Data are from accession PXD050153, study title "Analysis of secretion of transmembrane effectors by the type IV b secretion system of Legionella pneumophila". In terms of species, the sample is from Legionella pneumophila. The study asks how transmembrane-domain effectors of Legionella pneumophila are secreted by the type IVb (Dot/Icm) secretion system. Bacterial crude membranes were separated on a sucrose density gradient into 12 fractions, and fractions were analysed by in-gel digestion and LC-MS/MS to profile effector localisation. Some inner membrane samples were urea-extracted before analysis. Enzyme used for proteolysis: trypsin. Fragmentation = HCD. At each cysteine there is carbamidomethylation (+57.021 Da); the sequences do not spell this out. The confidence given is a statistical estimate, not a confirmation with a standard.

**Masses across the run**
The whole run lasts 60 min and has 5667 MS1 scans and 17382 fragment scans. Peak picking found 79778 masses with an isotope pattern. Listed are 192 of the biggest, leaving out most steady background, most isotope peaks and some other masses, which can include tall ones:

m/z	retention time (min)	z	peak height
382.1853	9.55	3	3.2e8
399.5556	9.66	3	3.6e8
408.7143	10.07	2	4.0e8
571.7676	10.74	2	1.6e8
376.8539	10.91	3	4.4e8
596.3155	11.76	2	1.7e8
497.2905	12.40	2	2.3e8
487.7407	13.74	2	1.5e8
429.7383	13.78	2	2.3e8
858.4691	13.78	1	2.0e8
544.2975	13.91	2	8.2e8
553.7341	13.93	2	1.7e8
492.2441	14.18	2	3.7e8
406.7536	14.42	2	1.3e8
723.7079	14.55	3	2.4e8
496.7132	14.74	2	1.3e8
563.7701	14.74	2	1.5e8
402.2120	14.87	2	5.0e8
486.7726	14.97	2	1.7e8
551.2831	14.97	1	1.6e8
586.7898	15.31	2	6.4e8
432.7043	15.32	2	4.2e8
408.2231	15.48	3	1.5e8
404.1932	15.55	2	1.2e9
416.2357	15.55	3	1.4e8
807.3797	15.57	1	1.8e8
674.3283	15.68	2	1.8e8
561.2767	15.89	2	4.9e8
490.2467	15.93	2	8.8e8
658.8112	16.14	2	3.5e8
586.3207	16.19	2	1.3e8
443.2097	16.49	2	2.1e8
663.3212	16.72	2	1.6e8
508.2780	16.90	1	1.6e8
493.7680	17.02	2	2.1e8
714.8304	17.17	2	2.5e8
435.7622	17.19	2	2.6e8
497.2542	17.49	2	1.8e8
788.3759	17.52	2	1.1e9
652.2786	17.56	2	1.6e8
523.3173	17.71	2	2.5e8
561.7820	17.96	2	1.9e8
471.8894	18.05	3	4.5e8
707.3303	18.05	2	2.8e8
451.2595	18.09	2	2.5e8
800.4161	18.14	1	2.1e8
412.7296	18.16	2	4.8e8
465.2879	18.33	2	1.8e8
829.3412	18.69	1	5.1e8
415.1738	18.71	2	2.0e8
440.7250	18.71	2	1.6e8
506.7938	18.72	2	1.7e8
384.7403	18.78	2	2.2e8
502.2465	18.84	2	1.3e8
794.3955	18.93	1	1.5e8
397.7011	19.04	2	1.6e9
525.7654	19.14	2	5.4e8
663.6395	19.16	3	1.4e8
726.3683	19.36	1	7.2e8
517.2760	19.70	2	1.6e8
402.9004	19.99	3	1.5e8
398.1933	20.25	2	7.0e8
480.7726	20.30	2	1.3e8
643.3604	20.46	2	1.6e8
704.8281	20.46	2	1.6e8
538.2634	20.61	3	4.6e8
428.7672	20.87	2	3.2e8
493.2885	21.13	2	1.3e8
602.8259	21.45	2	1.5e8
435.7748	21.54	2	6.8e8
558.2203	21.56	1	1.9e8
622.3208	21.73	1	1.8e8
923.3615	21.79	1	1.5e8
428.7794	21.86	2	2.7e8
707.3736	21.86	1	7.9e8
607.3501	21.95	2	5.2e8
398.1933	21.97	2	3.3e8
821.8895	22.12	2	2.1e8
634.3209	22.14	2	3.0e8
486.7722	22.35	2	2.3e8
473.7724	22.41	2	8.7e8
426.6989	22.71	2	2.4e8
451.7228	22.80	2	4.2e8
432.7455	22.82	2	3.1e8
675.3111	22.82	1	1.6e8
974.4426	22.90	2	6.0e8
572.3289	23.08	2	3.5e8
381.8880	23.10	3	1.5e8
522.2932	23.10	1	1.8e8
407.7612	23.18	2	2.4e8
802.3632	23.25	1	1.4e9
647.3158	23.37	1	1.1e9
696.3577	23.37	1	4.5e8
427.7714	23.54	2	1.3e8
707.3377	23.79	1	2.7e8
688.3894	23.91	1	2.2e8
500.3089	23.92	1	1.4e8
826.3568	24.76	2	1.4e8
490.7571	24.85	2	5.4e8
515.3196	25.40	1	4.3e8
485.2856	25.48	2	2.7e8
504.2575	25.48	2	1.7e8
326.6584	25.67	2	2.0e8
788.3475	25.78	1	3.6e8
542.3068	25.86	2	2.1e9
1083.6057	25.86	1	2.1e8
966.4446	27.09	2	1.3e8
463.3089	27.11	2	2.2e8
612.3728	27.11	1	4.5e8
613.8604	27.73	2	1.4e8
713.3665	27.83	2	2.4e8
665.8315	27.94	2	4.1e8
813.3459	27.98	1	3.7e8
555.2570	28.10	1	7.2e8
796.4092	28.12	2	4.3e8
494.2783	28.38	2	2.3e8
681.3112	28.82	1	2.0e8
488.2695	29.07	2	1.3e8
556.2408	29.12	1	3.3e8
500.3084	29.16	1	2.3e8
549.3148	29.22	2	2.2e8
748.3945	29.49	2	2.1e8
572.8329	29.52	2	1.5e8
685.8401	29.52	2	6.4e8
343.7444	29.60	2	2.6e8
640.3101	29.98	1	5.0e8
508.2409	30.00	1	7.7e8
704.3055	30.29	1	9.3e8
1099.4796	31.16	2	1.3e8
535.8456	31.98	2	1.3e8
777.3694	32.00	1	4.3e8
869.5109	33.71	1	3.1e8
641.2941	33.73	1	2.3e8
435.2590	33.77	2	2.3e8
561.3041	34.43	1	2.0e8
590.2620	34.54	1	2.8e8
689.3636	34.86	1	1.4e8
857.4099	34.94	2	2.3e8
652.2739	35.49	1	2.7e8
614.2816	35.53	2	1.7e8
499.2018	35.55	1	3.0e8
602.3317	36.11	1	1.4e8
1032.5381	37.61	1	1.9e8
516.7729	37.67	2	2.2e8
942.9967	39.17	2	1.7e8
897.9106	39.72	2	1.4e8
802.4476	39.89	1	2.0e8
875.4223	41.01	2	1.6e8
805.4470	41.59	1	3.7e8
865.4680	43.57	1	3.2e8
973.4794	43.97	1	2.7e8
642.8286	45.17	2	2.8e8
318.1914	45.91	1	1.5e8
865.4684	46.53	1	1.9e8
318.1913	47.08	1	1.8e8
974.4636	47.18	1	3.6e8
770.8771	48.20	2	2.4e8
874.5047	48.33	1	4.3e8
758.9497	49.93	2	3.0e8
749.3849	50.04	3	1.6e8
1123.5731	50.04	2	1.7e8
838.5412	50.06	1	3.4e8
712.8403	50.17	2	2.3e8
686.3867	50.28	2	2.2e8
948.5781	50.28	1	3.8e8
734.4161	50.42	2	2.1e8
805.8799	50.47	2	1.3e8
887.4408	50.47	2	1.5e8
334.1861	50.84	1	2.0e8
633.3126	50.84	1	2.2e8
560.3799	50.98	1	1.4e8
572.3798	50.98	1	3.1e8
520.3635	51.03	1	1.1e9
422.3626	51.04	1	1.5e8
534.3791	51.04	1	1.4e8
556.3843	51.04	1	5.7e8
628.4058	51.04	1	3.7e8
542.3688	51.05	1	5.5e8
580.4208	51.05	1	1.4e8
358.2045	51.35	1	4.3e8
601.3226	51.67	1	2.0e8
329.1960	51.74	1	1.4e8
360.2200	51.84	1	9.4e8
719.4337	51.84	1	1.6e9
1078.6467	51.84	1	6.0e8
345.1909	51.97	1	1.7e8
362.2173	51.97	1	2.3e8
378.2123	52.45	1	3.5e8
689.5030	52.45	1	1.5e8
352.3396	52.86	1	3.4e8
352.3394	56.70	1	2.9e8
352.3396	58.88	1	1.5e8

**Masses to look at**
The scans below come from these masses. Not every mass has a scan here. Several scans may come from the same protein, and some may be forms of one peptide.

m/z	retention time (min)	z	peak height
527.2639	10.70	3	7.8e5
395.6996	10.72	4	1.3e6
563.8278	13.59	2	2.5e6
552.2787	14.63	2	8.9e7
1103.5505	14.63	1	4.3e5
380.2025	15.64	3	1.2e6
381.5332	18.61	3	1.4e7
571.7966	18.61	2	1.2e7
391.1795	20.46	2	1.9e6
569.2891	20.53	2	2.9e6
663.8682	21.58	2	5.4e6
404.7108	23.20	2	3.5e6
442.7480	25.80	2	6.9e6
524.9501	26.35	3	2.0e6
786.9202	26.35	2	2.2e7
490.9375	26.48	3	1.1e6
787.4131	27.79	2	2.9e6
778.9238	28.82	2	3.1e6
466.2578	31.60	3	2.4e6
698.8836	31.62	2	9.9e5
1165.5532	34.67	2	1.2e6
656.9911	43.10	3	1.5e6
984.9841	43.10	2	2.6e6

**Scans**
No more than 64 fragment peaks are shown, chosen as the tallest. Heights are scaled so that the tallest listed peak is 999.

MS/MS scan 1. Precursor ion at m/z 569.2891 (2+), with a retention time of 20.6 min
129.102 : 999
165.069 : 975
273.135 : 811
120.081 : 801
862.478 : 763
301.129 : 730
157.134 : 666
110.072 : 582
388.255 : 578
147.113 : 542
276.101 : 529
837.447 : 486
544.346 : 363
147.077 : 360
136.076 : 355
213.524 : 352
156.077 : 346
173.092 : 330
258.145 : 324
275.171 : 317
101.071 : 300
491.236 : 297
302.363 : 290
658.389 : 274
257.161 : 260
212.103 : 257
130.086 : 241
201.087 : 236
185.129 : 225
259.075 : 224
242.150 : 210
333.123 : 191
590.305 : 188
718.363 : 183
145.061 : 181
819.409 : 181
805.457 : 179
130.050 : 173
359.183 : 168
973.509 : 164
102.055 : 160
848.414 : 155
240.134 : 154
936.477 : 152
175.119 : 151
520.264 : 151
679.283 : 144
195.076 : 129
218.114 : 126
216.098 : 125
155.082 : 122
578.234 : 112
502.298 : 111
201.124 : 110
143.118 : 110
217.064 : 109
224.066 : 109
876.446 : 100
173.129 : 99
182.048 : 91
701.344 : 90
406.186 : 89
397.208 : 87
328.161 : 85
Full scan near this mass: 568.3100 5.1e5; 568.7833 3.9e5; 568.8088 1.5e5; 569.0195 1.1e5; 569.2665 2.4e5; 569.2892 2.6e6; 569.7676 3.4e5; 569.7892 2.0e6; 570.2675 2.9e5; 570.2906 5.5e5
Labelled peaks:
147.113: y1 +K
275.171: y2 +Q
388.255: y3 +L
544.346: y5 +GV
658.389: y6 +N
805.457: y7 +F
862.478: y8 +G
276.101: b2 +M[+15.9949]Q
333.123: b3 +G
129.102: y1-H2O
130.086: y1-NH3
257.161: y2-H2O
258.145: y2-NH3
973.509: y9-NH3
212.103: b2-CH4SO
259.075: b2-NH3
101.071: immonium Q
120.081: immonium F
Candidate: M[+15.9949]QGFNGVLQK, confident

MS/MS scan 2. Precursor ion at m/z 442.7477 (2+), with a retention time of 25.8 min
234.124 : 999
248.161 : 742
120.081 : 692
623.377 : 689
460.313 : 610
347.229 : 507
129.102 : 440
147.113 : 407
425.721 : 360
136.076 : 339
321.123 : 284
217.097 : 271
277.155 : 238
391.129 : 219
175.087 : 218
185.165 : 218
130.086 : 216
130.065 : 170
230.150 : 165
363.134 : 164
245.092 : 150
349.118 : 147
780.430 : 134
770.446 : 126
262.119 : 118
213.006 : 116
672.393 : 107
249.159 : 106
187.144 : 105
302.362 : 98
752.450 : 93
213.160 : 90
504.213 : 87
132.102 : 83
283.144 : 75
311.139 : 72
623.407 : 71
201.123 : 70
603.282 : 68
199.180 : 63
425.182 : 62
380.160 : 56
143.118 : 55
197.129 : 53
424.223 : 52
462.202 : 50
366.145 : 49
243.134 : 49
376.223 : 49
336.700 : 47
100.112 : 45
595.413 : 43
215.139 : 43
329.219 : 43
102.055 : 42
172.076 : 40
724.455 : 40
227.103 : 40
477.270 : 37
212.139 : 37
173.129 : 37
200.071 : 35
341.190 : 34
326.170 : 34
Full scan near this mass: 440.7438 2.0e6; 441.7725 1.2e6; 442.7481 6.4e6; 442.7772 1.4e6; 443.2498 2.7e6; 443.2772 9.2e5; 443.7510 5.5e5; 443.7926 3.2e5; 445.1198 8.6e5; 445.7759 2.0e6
Labelled peaks:
147.113: y1 +K
248.161: y2 +T
347.229: y3 +V
460.313: y4 +L
623.377: y5 +Y
770.446: y6 +F
262.119: b2 +NF
425.182: b3 +Y
129.102: y1-H2O
130.086: y1-NH3
230.150: y2-H2O
329.219: y3-H2O
245.092: b2-NH3
234.124: a2
173.129: int. VT-CO
185.165: int. LV-CO
201.123: int. VT
213.160: int. LV
249.159: int. YL-CO
277.155: int. YL
283.144: int. FY-CO
311.139: int. FY
376.223: int. YLV
424.223: int. FYL
477.270: int. YLVT
120.081: immonium F
136.076: immonium Y
Candidate: NFYLVTK, confident

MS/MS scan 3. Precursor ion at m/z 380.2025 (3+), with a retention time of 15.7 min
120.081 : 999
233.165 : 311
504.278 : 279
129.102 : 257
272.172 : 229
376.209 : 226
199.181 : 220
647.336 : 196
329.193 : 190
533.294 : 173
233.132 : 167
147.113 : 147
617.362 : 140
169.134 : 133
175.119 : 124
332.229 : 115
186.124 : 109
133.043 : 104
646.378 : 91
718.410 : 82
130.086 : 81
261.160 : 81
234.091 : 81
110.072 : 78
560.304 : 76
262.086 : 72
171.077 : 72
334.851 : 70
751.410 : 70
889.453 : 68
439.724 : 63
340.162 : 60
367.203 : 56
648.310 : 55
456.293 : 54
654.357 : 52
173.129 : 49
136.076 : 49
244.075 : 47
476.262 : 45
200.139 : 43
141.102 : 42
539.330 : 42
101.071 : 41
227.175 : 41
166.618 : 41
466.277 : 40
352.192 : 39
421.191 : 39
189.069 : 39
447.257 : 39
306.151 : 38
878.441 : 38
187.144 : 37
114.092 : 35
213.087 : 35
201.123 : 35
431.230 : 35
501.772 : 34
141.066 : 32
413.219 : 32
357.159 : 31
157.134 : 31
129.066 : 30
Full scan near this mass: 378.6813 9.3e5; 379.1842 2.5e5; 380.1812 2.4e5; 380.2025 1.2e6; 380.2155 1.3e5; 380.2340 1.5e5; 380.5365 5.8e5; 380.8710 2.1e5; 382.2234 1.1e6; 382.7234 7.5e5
Labelled peaks:
147.113: y1 +K
332.229: y3 +GK
166.618: y3^2
447.257: y4 +D
504.278: y5 +G
617.362: y6 +L
718.410: y7 +T
878.441: y8 +C
439.724: y8^2
261.160: b2 +FI
421.191: b3 +C
129.102: y1-H2O
130.086: y1-NH3
233.165: a2
120.081: immonium F
133.043: immonium C(cam)
Candidate: FICTLGDGKK, confident

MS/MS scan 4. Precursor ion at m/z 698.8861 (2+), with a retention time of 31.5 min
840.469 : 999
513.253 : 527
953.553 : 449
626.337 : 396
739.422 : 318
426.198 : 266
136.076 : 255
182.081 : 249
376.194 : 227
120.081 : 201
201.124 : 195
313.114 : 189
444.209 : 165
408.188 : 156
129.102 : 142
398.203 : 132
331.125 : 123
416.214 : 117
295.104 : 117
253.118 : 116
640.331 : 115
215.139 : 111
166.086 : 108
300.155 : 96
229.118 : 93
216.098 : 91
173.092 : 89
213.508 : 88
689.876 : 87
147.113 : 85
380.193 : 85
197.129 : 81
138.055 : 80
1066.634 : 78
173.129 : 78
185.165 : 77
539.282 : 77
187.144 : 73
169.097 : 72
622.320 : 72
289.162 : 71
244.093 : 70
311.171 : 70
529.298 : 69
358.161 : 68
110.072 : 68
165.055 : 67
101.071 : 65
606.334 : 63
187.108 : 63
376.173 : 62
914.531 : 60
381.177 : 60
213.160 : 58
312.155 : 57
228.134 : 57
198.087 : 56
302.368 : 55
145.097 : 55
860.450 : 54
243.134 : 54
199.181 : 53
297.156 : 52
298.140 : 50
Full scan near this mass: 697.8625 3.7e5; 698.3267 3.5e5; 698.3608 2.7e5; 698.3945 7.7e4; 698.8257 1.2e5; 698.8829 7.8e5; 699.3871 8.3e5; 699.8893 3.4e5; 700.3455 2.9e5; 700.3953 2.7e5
Labelled peaks:
289.162: y3 +GGR
376.194: y4 +S
513.253: y5 +H
626.337: y6 +I
739.422: y7 +L
840.469: y8 +T
953.553: y9 +I
1066.634: y10 +L
244.093: b3 +EGG
331.125: b4 +S
444.209: b5 +L
313.114: b4-H2O
426.198: b5-H2O
539.282: b6-H2O
640.331: b7-H2O
216.098: a3
416.214: a5
689.876: precursor-H2O^2
173.129: int. SL-CO
187.144: int. IT-CO
197.129: int. IT-H2O
201.124: int. SL
215.139: int. IT
110.072: immonium H
Candidate: EGGSLITLIHSGGR, fairly confident

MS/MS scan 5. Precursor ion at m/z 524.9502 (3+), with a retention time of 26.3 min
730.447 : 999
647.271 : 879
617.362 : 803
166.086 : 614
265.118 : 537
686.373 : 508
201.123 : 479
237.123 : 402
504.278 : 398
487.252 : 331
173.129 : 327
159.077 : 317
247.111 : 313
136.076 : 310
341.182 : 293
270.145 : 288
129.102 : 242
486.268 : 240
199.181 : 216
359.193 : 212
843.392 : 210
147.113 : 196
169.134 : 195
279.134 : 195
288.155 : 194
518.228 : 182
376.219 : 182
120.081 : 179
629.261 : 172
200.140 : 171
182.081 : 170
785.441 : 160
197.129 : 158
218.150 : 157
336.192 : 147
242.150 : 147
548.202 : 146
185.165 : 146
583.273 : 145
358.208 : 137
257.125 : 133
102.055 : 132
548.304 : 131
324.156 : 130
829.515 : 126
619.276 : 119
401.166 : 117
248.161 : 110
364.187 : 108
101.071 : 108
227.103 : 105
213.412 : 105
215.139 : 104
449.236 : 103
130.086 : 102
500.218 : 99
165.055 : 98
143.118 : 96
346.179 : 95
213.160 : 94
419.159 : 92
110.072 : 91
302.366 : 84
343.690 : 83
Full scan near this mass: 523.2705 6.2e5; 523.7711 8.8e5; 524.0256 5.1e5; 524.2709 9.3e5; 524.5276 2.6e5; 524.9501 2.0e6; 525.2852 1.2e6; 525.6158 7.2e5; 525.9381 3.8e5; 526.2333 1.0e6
Labelled peaks:
147.113: y1 +K
248.161: y2 +T
376.219: y3 +Q
504.278: y4 +Q
617.362: y5 +I
730.447: y6 +I
829.515: y7 +V
247.111: b2 +VM[+15.9949]
346.179: b3 +V
518.228: b5 +GD
647.271: b6 +E
843.392: b8 +PV
129.102: y1-H2O
130.086: y1-NH3
358.208: y3-H2O
359.193: y3-NH3
486.268: y4-H2O
487.252: y4-NH3
500.218: b5-H2O
583.273: b6-CH4SO
629.261: b6-H2O
619.276: a6
401.166: int. VGDE
419.159: int. M[+15.9949]VGD
101.071: immonium Q
102.055: immonium E
Candidate: VM[+15.9949]VGDEPVIIQQTK, confident

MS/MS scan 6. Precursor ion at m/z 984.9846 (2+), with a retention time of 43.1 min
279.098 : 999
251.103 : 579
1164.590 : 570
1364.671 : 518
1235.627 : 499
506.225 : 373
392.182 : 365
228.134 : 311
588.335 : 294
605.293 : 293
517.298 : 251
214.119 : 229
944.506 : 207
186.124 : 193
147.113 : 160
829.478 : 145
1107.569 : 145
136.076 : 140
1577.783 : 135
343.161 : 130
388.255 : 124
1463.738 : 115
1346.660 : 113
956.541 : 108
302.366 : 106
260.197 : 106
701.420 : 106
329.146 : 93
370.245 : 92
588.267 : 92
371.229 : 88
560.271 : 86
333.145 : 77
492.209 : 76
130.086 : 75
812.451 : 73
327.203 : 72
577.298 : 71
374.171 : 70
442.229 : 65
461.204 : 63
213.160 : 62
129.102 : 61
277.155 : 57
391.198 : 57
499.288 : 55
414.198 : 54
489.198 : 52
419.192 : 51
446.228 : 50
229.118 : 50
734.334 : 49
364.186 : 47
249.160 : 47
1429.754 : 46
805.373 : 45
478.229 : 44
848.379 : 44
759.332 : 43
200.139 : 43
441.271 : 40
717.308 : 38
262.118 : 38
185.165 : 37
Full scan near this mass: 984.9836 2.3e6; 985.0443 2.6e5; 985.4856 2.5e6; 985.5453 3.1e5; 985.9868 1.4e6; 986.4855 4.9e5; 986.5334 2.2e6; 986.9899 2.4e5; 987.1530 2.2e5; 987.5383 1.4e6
Labelled peaks:
147.113: y1 +K
260.197: y2 +I
388.255: y3 +Q
517.298: y4 +E
588.335: y5 +A
701.420: y6 +L
829.478: y7 +Q
944.506: y8 +D
1107.569: y9 +Y
1164.590: y10 +G
1235.627: y11 +A
1364.671: y12 +E
1463.738: y13 +V
1577.783: y14 +N
279.098: b2 +DY
392.182: b3 +I
506.225: b4 +N
605.293: b5 +V
734.334: b6 +E
805.373: b7 +A
129.102: y1-H2O
130.086: y1-NH3
370.245: y3-H2O
371.229: y3-NH3
499.288: y4-H2O
812.451: y7-NH3
1346.660: y12-H2O
374.171: b3-H2O
489.198: b4-NH3
588.267: b5-NH3
717.308: b6-NH3
251.103: a2
364.186: a3
478.229: a4
577.298: a5
186.124: int. NV-CO
200.139: int. IN-CO
214.119: int. NV
228.134: int. IN
229.118: int. VE
249.160: int. YI-CO
277.155: int. YI
327.203: int. INV
329.146: int. AEQ
343.161: int. NVE
391.198: int. YIN
414.198: int. NVEA
442.229: int. QLAE
136.076: immonium Y
Candidate: DYINVEAGYDQLAEQIK, confident

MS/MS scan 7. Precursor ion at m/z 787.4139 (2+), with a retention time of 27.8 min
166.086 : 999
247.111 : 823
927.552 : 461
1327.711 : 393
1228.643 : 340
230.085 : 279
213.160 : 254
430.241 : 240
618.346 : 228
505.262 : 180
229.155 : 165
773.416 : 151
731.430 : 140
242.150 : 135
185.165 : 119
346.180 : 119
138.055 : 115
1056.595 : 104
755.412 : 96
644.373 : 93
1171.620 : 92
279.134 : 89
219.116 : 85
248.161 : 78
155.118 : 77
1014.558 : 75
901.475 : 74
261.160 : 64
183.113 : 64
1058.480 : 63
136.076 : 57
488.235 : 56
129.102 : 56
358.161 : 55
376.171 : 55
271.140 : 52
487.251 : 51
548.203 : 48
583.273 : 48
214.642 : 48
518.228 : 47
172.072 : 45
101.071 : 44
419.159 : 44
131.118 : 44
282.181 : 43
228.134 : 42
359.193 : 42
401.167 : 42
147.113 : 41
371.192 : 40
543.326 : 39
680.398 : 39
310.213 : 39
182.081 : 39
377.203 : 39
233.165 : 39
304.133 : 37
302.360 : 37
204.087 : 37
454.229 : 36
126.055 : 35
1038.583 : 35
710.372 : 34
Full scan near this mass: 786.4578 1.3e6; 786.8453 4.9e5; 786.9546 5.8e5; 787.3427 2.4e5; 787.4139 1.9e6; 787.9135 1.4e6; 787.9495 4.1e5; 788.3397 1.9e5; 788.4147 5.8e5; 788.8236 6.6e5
Relative to scan 5, the neutral mass is about 0.98 Da heavier. Shared peaks include scan 5's b2, b3, b5, y1 and y2. Moved by the same mass: scan 5's y3 to 377.203, y4 to 505.262, y5 to 618.346, y6 to 731.430.
Labelled peaks:
147.113: y1 +K
248.161: y2 +T
377.203: y3 +Q[+0.9840]
505.262: y4 +Q
618.346: y5 +I
731.430: y6 +I
927.552: y8 +PV
1056.595: y9 +E
1171.620: y10 +D
1228.643: y11 +G
1327.711: y12 +V
247.111: b2 +VM[+15.9949]
346.180: b3 +V
518.228: b5 +GD
129.102: y1-H2O
359.193: y3-H2O
487.251: y4-H2O
488.235: y4-NH3
1038.583: y9-H2O
183.113: b2-CH4SO
282.181: b3-CH4SO
454.229: b5-CH4SO
583.273: b6-CH4SO
219.116: a2
755.412: precursor-CH4SO^2
185.165: int. VI-CO
213.160: int. VI
242.150: int. IQ
304.133: int. M[+15.9949]VG
310.213: int. PVI
371.192: int. IQQ[+0.9840]
401.167: int. VGDE
419.159: int. M[+15.9949]VGD
680.398: int. PVIIQQ[+0.9840]
101.071: immonium Q
Candidate: VM[+15.9949]VGDEPVIIQQ[+0.9840]TK, confident

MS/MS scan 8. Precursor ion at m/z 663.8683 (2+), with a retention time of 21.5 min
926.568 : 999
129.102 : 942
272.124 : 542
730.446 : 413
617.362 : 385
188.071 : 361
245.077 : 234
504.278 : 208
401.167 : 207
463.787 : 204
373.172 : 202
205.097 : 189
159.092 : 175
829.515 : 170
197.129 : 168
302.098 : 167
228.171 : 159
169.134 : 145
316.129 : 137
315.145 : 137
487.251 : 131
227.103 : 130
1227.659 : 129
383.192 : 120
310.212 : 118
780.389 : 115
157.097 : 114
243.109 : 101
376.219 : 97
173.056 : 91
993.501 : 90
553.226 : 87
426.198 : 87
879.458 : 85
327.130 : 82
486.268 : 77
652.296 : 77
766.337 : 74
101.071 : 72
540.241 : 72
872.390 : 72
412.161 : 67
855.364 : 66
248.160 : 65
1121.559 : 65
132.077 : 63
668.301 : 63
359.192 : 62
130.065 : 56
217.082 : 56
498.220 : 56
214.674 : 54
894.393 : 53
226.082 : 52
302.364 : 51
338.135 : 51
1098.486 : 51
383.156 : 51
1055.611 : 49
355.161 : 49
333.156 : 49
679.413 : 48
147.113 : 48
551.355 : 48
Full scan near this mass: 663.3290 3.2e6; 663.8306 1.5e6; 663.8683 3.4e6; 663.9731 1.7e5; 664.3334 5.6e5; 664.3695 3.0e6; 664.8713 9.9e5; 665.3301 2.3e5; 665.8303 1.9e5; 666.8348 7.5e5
Against scan 5, the neutral mass is about 246.11 Da lighter. The peaks in common include that scan's y1, y2, y3, y4, y5, y6 and y7. Moved by the same mass: that scan's b5 to 272.124 (b3 here), b6 to 401.167 (b4 here).
Labelled peaks:
147.113: y1 +K
248.160: y2 +T
376.219: y3 +Q
504.278: y4 +Q
617.362: y5 +I
730.446: y6 +I
829.515: y7 +V
926.568: y8 +P
463.787: y8^2
1055.611: y9 +E
1227.659: y11 +GD
157.097: b2 +VG
272.124: b3 +D
401.167: b4 +E
498.220: b5 +P
359.192: y3-NH3
486.268: y4-H2O
487.251: y4-NH3
383.156: b4-H2O
129.102: a2
373.172: a4
169.134: int. PV-CO
173.056: int. GD
197.129: int. PV
217.082: int. DE-CO
227.103: int. EP
245.077: int. DE
302.098: int. GDE
310.212: int. PVI
551.355: int. PVIIQ
679.413: int. PVIIQQ
101.071: immonium Q
Candidate: VGDEPVIIQQTK, confident

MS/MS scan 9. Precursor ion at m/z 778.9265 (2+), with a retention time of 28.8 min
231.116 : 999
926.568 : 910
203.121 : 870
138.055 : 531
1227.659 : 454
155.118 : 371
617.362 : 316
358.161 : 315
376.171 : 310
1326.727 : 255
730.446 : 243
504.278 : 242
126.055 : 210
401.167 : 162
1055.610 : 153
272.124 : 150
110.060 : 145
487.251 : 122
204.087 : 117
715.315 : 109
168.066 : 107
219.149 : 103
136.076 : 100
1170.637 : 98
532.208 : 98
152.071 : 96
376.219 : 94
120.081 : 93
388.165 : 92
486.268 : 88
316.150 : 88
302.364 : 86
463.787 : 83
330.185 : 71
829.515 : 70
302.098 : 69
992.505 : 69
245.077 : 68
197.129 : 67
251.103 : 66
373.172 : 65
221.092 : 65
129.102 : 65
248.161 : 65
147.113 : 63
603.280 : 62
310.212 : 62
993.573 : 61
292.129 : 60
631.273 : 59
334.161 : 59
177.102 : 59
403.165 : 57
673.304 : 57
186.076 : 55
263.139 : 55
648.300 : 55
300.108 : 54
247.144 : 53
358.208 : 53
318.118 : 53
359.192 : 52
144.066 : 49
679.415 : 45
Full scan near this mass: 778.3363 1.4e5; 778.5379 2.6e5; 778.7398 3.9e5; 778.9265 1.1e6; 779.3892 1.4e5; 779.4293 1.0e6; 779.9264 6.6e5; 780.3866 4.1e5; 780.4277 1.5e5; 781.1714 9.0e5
Relative to scan 5, this peptide measures about 15.99 Da lighter. Shared peaks include that scan's y1, y2, y3, y4, y5, y6 and y7. Moved by the same mass: scan 5's b2 to 231.116, b3 to 330.185, b6 to 631.273.
Labelled peaks:
147.113: y1 +K
248.161: y2 +T
376.219: y3 +Q
504.278: y4 +Q
617.362: y5 +I
730.446: y6 +I
829.515: y7 +V
926.568: y8 +P
463.787: y8^2
1055.610: y9 +E
1170.637: y10 +D
1227.659: y11 +G
1326.727: y12 +V
231.116: b2 +VM
330.185: b3 +V
631.273: b6 +GDE
129.102: y1-H2O
358.208: y3-H2O
359.192: y3-NH3
486.268: y4-H2O
487.251: y4-NH3
203.121: a2
603.280: a6
197.129: int. PV
245.077: int. DE
272.124: int. VGD
302.098: int. GDE
310.212: int. PVI
401.167: int. VGDE
403.165: int. MVGD
679.415: int. PVIIQQ
Candidate: VMVGDEPVIIQQTK, confident

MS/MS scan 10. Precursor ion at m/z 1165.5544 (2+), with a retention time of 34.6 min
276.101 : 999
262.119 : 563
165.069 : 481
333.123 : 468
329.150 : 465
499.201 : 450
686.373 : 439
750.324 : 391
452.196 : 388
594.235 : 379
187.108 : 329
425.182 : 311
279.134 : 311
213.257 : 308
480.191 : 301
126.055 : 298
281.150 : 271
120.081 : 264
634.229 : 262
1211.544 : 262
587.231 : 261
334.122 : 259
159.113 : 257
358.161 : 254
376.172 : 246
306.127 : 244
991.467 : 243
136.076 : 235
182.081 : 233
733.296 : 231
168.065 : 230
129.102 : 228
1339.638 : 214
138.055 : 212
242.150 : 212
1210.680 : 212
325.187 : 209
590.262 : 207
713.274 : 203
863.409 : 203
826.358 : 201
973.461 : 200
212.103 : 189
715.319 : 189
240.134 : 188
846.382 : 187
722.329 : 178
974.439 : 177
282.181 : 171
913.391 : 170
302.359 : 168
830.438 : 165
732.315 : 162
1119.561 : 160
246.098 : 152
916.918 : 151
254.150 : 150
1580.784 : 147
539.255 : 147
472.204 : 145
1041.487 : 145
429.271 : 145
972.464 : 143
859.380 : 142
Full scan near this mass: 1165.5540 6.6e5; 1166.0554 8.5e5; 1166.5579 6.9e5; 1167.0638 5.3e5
Compared with scan 1, the neutral mass is about 1192.53 Da heavier. Shared peaks include scan 1's b2 and b3. Moved by the same mass: scan 1's y1 to 1339.638 (y13 here), y3 to 1580.784 (y15 here).
Labelled peaks:
182.081: y1 +Y
281.150: y2 +V
1211.544: y12
1339.638: y13 +K
1580.784: y15 +LQ
276.101: b2 +M[+15.9949]Q
333.123: b3 +G
480.191: b4 +F
594.235: b5 +N
750.324: b7 +GV
863.409: b8 +L
991.467: b9 +Q
1119.561: b10 +K
722.329: y7-H2O
212.103: b2-CH4SO
634.229: b6-NH3
732.315: b7-H2O
733.296: b7-NH3
846.382: b8-NH3
973.461: b9-H2O
974.439: b9-NH3
916.918: b18-NH3^2
452.196: a4
472.204: int. PSATD
587.231: int. PSATDD
120.081: immonium F
136.076: immonium Y
Candidate: M[+15.9949]QGFNGVLQKPSATDDGSLSVY, fairly confident

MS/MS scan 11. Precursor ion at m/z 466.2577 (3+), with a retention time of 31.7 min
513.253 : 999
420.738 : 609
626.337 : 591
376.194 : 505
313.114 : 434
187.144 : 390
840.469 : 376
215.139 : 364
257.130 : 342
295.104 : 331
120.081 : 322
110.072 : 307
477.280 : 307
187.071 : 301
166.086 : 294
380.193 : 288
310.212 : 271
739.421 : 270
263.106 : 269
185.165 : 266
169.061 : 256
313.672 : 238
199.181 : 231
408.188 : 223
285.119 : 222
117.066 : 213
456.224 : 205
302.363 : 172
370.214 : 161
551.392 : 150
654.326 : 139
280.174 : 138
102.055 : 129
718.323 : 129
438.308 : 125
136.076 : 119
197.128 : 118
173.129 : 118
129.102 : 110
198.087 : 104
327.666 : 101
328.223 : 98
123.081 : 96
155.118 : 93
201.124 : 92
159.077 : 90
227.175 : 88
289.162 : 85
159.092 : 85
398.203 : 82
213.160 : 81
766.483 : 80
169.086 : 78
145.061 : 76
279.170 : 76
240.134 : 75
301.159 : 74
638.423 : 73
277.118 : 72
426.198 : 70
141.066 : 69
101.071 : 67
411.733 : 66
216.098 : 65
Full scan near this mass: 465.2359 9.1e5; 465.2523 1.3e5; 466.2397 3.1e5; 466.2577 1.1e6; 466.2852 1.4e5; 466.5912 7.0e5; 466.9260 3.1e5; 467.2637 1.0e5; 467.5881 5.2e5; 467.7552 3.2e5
The same neutral mass as scan 4, in a different charge state and at about the same time. Recurring here: scan 4's y3, y4, y5, y6, y7 and y8.
Labelled peaks:
289.162: y3 +GGR
376.194: y4 +S
513.253: y5 +H
257.130: y5^2
626.337: y6 +I
313.672: y6^2
739.421: y7 +L
370.214: y7^2
840.469: y8 +T
420.738: y8^2
477.280: y9^2 +I
187.071: b2 +EG
411.733: y8-H2O^2
169.061: b2-H2O
313.114: b4-H2O
426.198: b5-H2O
102.055: a1
159.077: a2
216.098: a3
117.066: int. GS-CO
145.061: int. GS
173.129: int. SL-CO
187.144: int. IT-CO
197.128: int. IT-H2O
199.181: int. LI-CO
201.124: int. SL
215.139: int. IT
227.175: int. LI
310.212: int. LIT-H2O
328.223: int. LIT
110.072: immonium H
Candidate: EGGSLITLIHSGGR, confident

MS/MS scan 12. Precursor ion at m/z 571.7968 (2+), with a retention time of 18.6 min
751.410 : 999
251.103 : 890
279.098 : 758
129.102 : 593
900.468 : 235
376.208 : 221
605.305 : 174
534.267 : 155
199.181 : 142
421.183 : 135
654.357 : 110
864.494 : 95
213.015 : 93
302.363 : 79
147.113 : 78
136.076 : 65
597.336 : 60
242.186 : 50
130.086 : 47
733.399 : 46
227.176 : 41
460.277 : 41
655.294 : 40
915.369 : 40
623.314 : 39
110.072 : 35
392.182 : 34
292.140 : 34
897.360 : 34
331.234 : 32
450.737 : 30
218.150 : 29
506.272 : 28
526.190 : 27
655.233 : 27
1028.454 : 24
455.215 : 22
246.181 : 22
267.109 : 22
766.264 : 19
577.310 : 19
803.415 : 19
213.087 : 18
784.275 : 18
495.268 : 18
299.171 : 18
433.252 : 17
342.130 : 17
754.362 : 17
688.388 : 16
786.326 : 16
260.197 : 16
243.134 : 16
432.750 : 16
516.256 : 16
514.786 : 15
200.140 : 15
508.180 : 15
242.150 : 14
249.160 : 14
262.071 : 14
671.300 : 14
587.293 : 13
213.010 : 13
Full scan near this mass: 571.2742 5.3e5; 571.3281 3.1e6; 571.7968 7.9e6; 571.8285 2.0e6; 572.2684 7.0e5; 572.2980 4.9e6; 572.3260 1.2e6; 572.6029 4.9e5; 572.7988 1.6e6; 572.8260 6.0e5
Labelled peaks:
147.113: y1 +K
218.150: y2 +A
331.234: y3 +L
460.277: y4 +E
597.336: y5 +H
299.171: y5^2
654.357: y6 +G
751.410: y7 +P
376.208: y7^2
864.494: y8 +L
432.750: y8^2
279.098: b2 +DY
392.182: b3 +L
129.102: y1-H2O
130.086: y1-NH3
200.140: y2-H2O
733.399: y7-H2O
251.103: a2
243.134: int. EL
267.109: int. HE
292.140: int. PGH
421.183: int. PGHE
534.267: int. PGHEL
605.305: int. PGHELA
110.072: immonium H
136.076: immonium Y
Candidate: DYLPGHELAK, confident

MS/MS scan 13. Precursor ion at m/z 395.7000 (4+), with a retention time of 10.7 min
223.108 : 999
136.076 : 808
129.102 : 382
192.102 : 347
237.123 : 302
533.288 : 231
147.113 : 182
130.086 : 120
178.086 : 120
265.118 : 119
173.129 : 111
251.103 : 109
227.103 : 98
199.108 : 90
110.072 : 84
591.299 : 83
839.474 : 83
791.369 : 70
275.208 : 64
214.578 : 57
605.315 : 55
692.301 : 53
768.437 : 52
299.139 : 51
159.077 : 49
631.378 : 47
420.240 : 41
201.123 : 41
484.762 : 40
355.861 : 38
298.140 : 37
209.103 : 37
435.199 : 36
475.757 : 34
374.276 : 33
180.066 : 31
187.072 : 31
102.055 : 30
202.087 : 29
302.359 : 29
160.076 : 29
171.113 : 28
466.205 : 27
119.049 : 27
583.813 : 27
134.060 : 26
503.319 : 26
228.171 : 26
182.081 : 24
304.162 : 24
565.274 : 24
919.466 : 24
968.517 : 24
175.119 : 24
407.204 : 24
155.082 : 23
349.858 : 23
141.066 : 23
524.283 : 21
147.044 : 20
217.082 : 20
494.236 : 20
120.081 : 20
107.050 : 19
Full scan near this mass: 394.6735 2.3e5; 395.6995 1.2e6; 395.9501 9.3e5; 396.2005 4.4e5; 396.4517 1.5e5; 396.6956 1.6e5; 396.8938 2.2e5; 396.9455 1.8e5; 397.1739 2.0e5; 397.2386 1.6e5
Labelled peaks:
147.113: y1 +K
275.208: y2 +K
374.276: y3 +V
503.319: y4 +E
631.378: y5 +Q
768.437: y6 +H
839.474: y7 +A
420.240: y7^2
968.517: y8 +E
484.762: y8^2
533.288: y9^2 +P
355.861: y9^3
583.813: y10^2 +T
251.103: b2 +SY
129.102: y1-H2O
130.086: y1-NH3
475.757: y8-H2O^2
524.283: y9-H2O^2
466.205: b8-H2O^2
223.108: a2
171.113: int. TP-CO
199.108: int. TP
209.103: int. AH
227.103: int. PE
228.171: int. VK
237.123: int. YT-CO
265.118: int. YT
298.140: int. PEA
435.199: int. PEAH
494.236: int. HQEV
692.301: int. PEAHQE
102.055: immonium E
110.072: immonium H
136.076: immonium Y
Candidate: SYYTPEAHQEVKK, confident

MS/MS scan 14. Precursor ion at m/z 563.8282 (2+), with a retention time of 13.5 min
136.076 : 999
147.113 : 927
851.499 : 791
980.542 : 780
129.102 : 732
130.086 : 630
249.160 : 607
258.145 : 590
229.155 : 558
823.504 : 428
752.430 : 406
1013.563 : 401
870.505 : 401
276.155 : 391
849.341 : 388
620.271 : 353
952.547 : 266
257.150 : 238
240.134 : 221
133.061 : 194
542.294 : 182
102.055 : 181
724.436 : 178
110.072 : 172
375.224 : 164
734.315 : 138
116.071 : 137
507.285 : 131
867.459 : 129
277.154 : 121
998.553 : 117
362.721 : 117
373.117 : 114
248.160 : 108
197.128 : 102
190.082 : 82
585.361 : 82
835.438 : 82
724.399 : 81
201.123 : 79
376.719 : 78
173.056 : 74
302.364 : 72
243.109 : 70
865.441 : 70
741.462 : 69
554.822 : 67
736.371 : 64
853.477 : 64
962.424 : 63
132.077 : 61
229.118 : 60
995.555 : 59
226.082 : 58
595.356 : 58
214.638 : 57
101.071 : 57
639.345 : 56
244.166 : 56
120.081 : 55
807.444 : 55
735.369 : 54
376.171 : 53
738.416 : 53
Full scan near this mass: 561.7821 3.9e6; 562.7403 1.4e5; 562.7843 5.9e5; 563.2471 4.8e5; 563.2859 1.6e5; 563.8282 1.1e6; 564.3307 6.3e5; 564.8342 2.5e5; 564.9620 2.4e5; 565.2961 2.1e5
Labelled peaks: none made
Candidate: unassigned

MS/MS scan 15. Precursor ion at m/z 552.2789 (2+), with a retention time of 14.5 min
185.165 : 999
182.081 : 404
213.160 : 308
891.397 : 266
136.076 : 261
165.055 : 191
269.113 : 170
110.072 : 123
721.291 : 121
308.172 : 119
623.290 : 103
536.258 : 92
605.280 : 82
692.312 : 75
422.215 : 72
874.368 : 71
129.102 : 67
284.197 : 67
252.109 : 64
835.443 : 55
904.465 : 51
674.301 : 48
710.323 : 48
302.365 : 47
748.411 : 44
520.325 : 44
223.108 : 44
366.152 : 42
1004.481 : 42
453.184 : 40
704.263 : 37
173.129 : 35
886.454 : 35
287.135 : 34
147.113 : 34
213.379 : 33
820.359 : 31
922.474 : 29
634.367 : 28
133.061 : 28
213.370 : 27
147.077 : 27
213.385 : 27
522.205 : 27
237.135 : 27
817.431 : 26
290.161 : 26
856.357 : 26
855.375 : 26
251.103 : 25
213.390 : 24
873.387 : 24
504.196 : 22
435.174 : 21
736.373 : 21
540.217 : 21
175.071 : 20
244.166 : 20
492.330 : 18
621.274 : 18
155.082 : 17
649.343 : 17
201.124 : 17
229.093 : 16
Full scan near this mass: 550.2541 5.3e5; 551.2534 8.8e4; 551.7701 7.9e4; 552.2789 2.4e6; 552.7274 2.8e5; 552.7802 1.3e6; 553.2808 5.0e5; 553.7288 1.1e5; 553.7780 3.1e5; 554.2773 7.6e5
Labelled peaks:
182.081: y1 +Y
269.113: y2 +S
721.291: y6
820.359: y7 +V
891.397: y8 +A
1004.481: y9 +I
213.160: b2 +VI
284.197: b3 +A
520.325: b5 +VH
634.367: b6 +N
748.411: b7 +N
835.443: b8 +S
922.474: b9 +S
251.103: y2-H2O
704.263: y6-NH3
873.387: y8-H2O
874.368: y8-NH3
817.431: b8-H2O
904.465: b9-H2O
185.165: a2
492.330: a5
147.077: int. SS-CO
175.071: int. SS
229.093: int. NN
237.135: int. VH
252.109: int. HN
308.172: int. AVH
366.152: int. HNN
422.215: int. AVHN
453.184: int. HNNS
110.072: immonium H
136.076: immonium Y
Candidate: VIAVHNNSSY, confident

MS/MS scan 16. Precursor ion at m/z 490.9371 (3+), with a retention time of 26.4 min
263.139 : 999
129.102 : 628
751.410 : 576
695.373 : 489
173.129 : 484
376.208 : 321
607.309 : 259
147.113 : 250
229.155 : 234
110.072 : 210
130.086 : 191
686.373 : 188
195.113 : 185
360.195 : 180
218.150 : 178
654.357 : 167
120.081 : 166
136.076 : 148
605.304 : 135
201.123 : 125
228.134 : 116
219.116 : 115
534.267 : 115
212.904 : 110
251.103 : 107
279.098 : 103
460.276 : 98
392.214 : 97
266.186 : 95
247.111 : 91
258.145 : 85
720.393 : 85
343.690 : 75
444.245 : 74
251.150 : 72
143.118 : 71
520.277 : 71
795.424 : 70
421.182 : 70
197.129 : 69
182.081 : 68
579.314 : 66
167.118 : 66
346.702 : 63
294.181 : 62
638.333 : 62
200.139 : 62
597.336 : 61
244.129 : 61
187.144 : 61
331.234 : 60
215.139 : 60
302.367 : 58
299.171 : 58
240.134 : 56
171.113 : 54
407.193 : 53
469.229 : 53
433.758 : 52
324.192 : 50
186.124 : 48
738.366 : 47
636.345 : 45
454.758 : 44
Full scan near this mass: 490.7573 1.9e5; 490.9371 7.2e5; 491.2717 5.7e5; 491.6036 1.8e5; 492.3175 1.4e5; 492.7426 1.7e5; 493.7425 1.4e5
Compared with scan 12, the neutral mass is about 328.21 Da heavier. Shared peaks include that scan's y2, y3, y4, y5, y5^2, y6, y7 and y7^2. Moved by the same mass: scan 12's b2 to 607.309 (b5 here), b3 to 720.393 (b6 here).
Labelled peaks:
147.113: y1 +K
218.150: y2 +A
331.234: y3 +L
460.276: y4 +E
597.336: y5 +H
299.171: y5^2
654.357: y6 +G
751.410: y7 +P
376.208: y7^2
201.123: b2 +SL
444.245: b4 +KD
607.309: b5 +Y
720.393: b6 +L
129.102: y1-H2O
130.086: y1-NH3
200.139: y2-H2O
636.345: y6-H2O
173.129: a2
579.314: a5
407.193: int. KDY
421.182: int. PGHE
520.277: int. LKDY
534.267: int. PGHEL
605.304: int. PGHELA
110.072: immonium H
136.076: immonium Y
Candidate: SLKDYLPGHELAK, confident

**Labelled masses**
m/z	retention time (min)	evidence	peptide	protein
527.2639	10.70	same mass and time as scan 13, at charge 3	SYYTPEAHQEVKK	Protein tyrosine phosphatase (Q5ZXB7)
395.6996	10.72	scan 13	SYYTPEAHQEVKK	Protein tyrosine phosphatase (Q5ZXB7)
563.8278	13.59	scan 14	no label	-
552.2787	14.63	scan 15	VIAVHNNSSY	Protein tyrosine phosphatase (Q5ZXB7)
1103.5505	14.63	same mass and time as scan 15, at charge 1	VIAVHNNSSY	Protein tyrosine phosphatase (Q5ZXB7)
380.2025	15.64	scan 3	FICTLGDGKK	Endopeptidase IV (A0A2S6EV95)
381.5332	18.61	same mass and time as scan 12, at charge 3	DYLPGHELAK	Protein tyrosine phosphatase (Q5ZXB7)
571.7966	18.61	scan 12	DYLPGHELAK	Protein tyrosine phosphatase (Q5ZXB7)
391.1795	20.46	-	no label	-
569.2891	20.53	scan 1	M[+15.9949]QGFNGVLQK	Protein tyrosine phosphatase (Q5ZXB7)
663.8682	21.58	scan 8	VGDEPVIIQQTK	Protein tyrosine phosphatase (Q5ZXB7)
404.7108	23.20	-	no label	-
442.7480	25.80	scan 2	NFYLVTK	Protein tyrosine phosphatase (Q5ZXB7)
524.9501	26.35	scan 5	VM[+15.9949]VGDEPVIIQQTK	Protein tyrosine phosphatase (Q5ZXB7)
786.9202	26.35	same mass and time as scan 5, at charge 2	VM[+15.9949]VGDEPVIIQQTK	Protein tyrosine phosphatase (Q5ZXB7)
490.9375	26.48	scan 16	SLKDYLPGHELAK	Protein tyrosine phosphatase (Q5ZXB7)
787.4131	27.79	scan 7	VM[+15.9949]VGDEPVIIQQ[+0.9840]TK	Protein tyrosine phosphatase (Q5ZXB7)
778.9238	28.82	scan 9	VMVGDEPVIIQQTK	Protein tyrosine phosphatase (Q5ZXB7)
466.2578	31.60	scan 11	EGGSLITLIHSGGR	Protein tyrosine phosphatase (Q5ZXB7)
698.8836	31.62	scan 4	EGGSLITLIHSGGR	Protein tyrosine phosphatase (Q5ZXB7)
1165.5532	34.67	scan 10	M[+15.9949]QGFNGVLQKPSATDDGSLSVY	Protein tyrosine phosphatase (Q5ZXB7)
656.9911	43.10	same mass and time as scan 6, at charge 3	DYINVEAGYDQLAEQIK	Protein tyrosine phosphatase (Q5ZXB7)
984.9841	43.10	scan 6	DYINVEAGYDQLAEQIK	Protein tyrosine phosphatase (Q5ZXB7)

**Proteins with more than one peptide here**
- Scans 1, 2, 4, 5, 6, 7, 8, 9, 10, 11, 12, 13, 15 and 16: 11 peptides of Protein tyrosine phosphatase (lpg0815, Q5ZXB7). These scans cover residues 22-35, 62-75, 107-119, 133-155, 170-176, 185-206 and 211-227 of its 232 residues.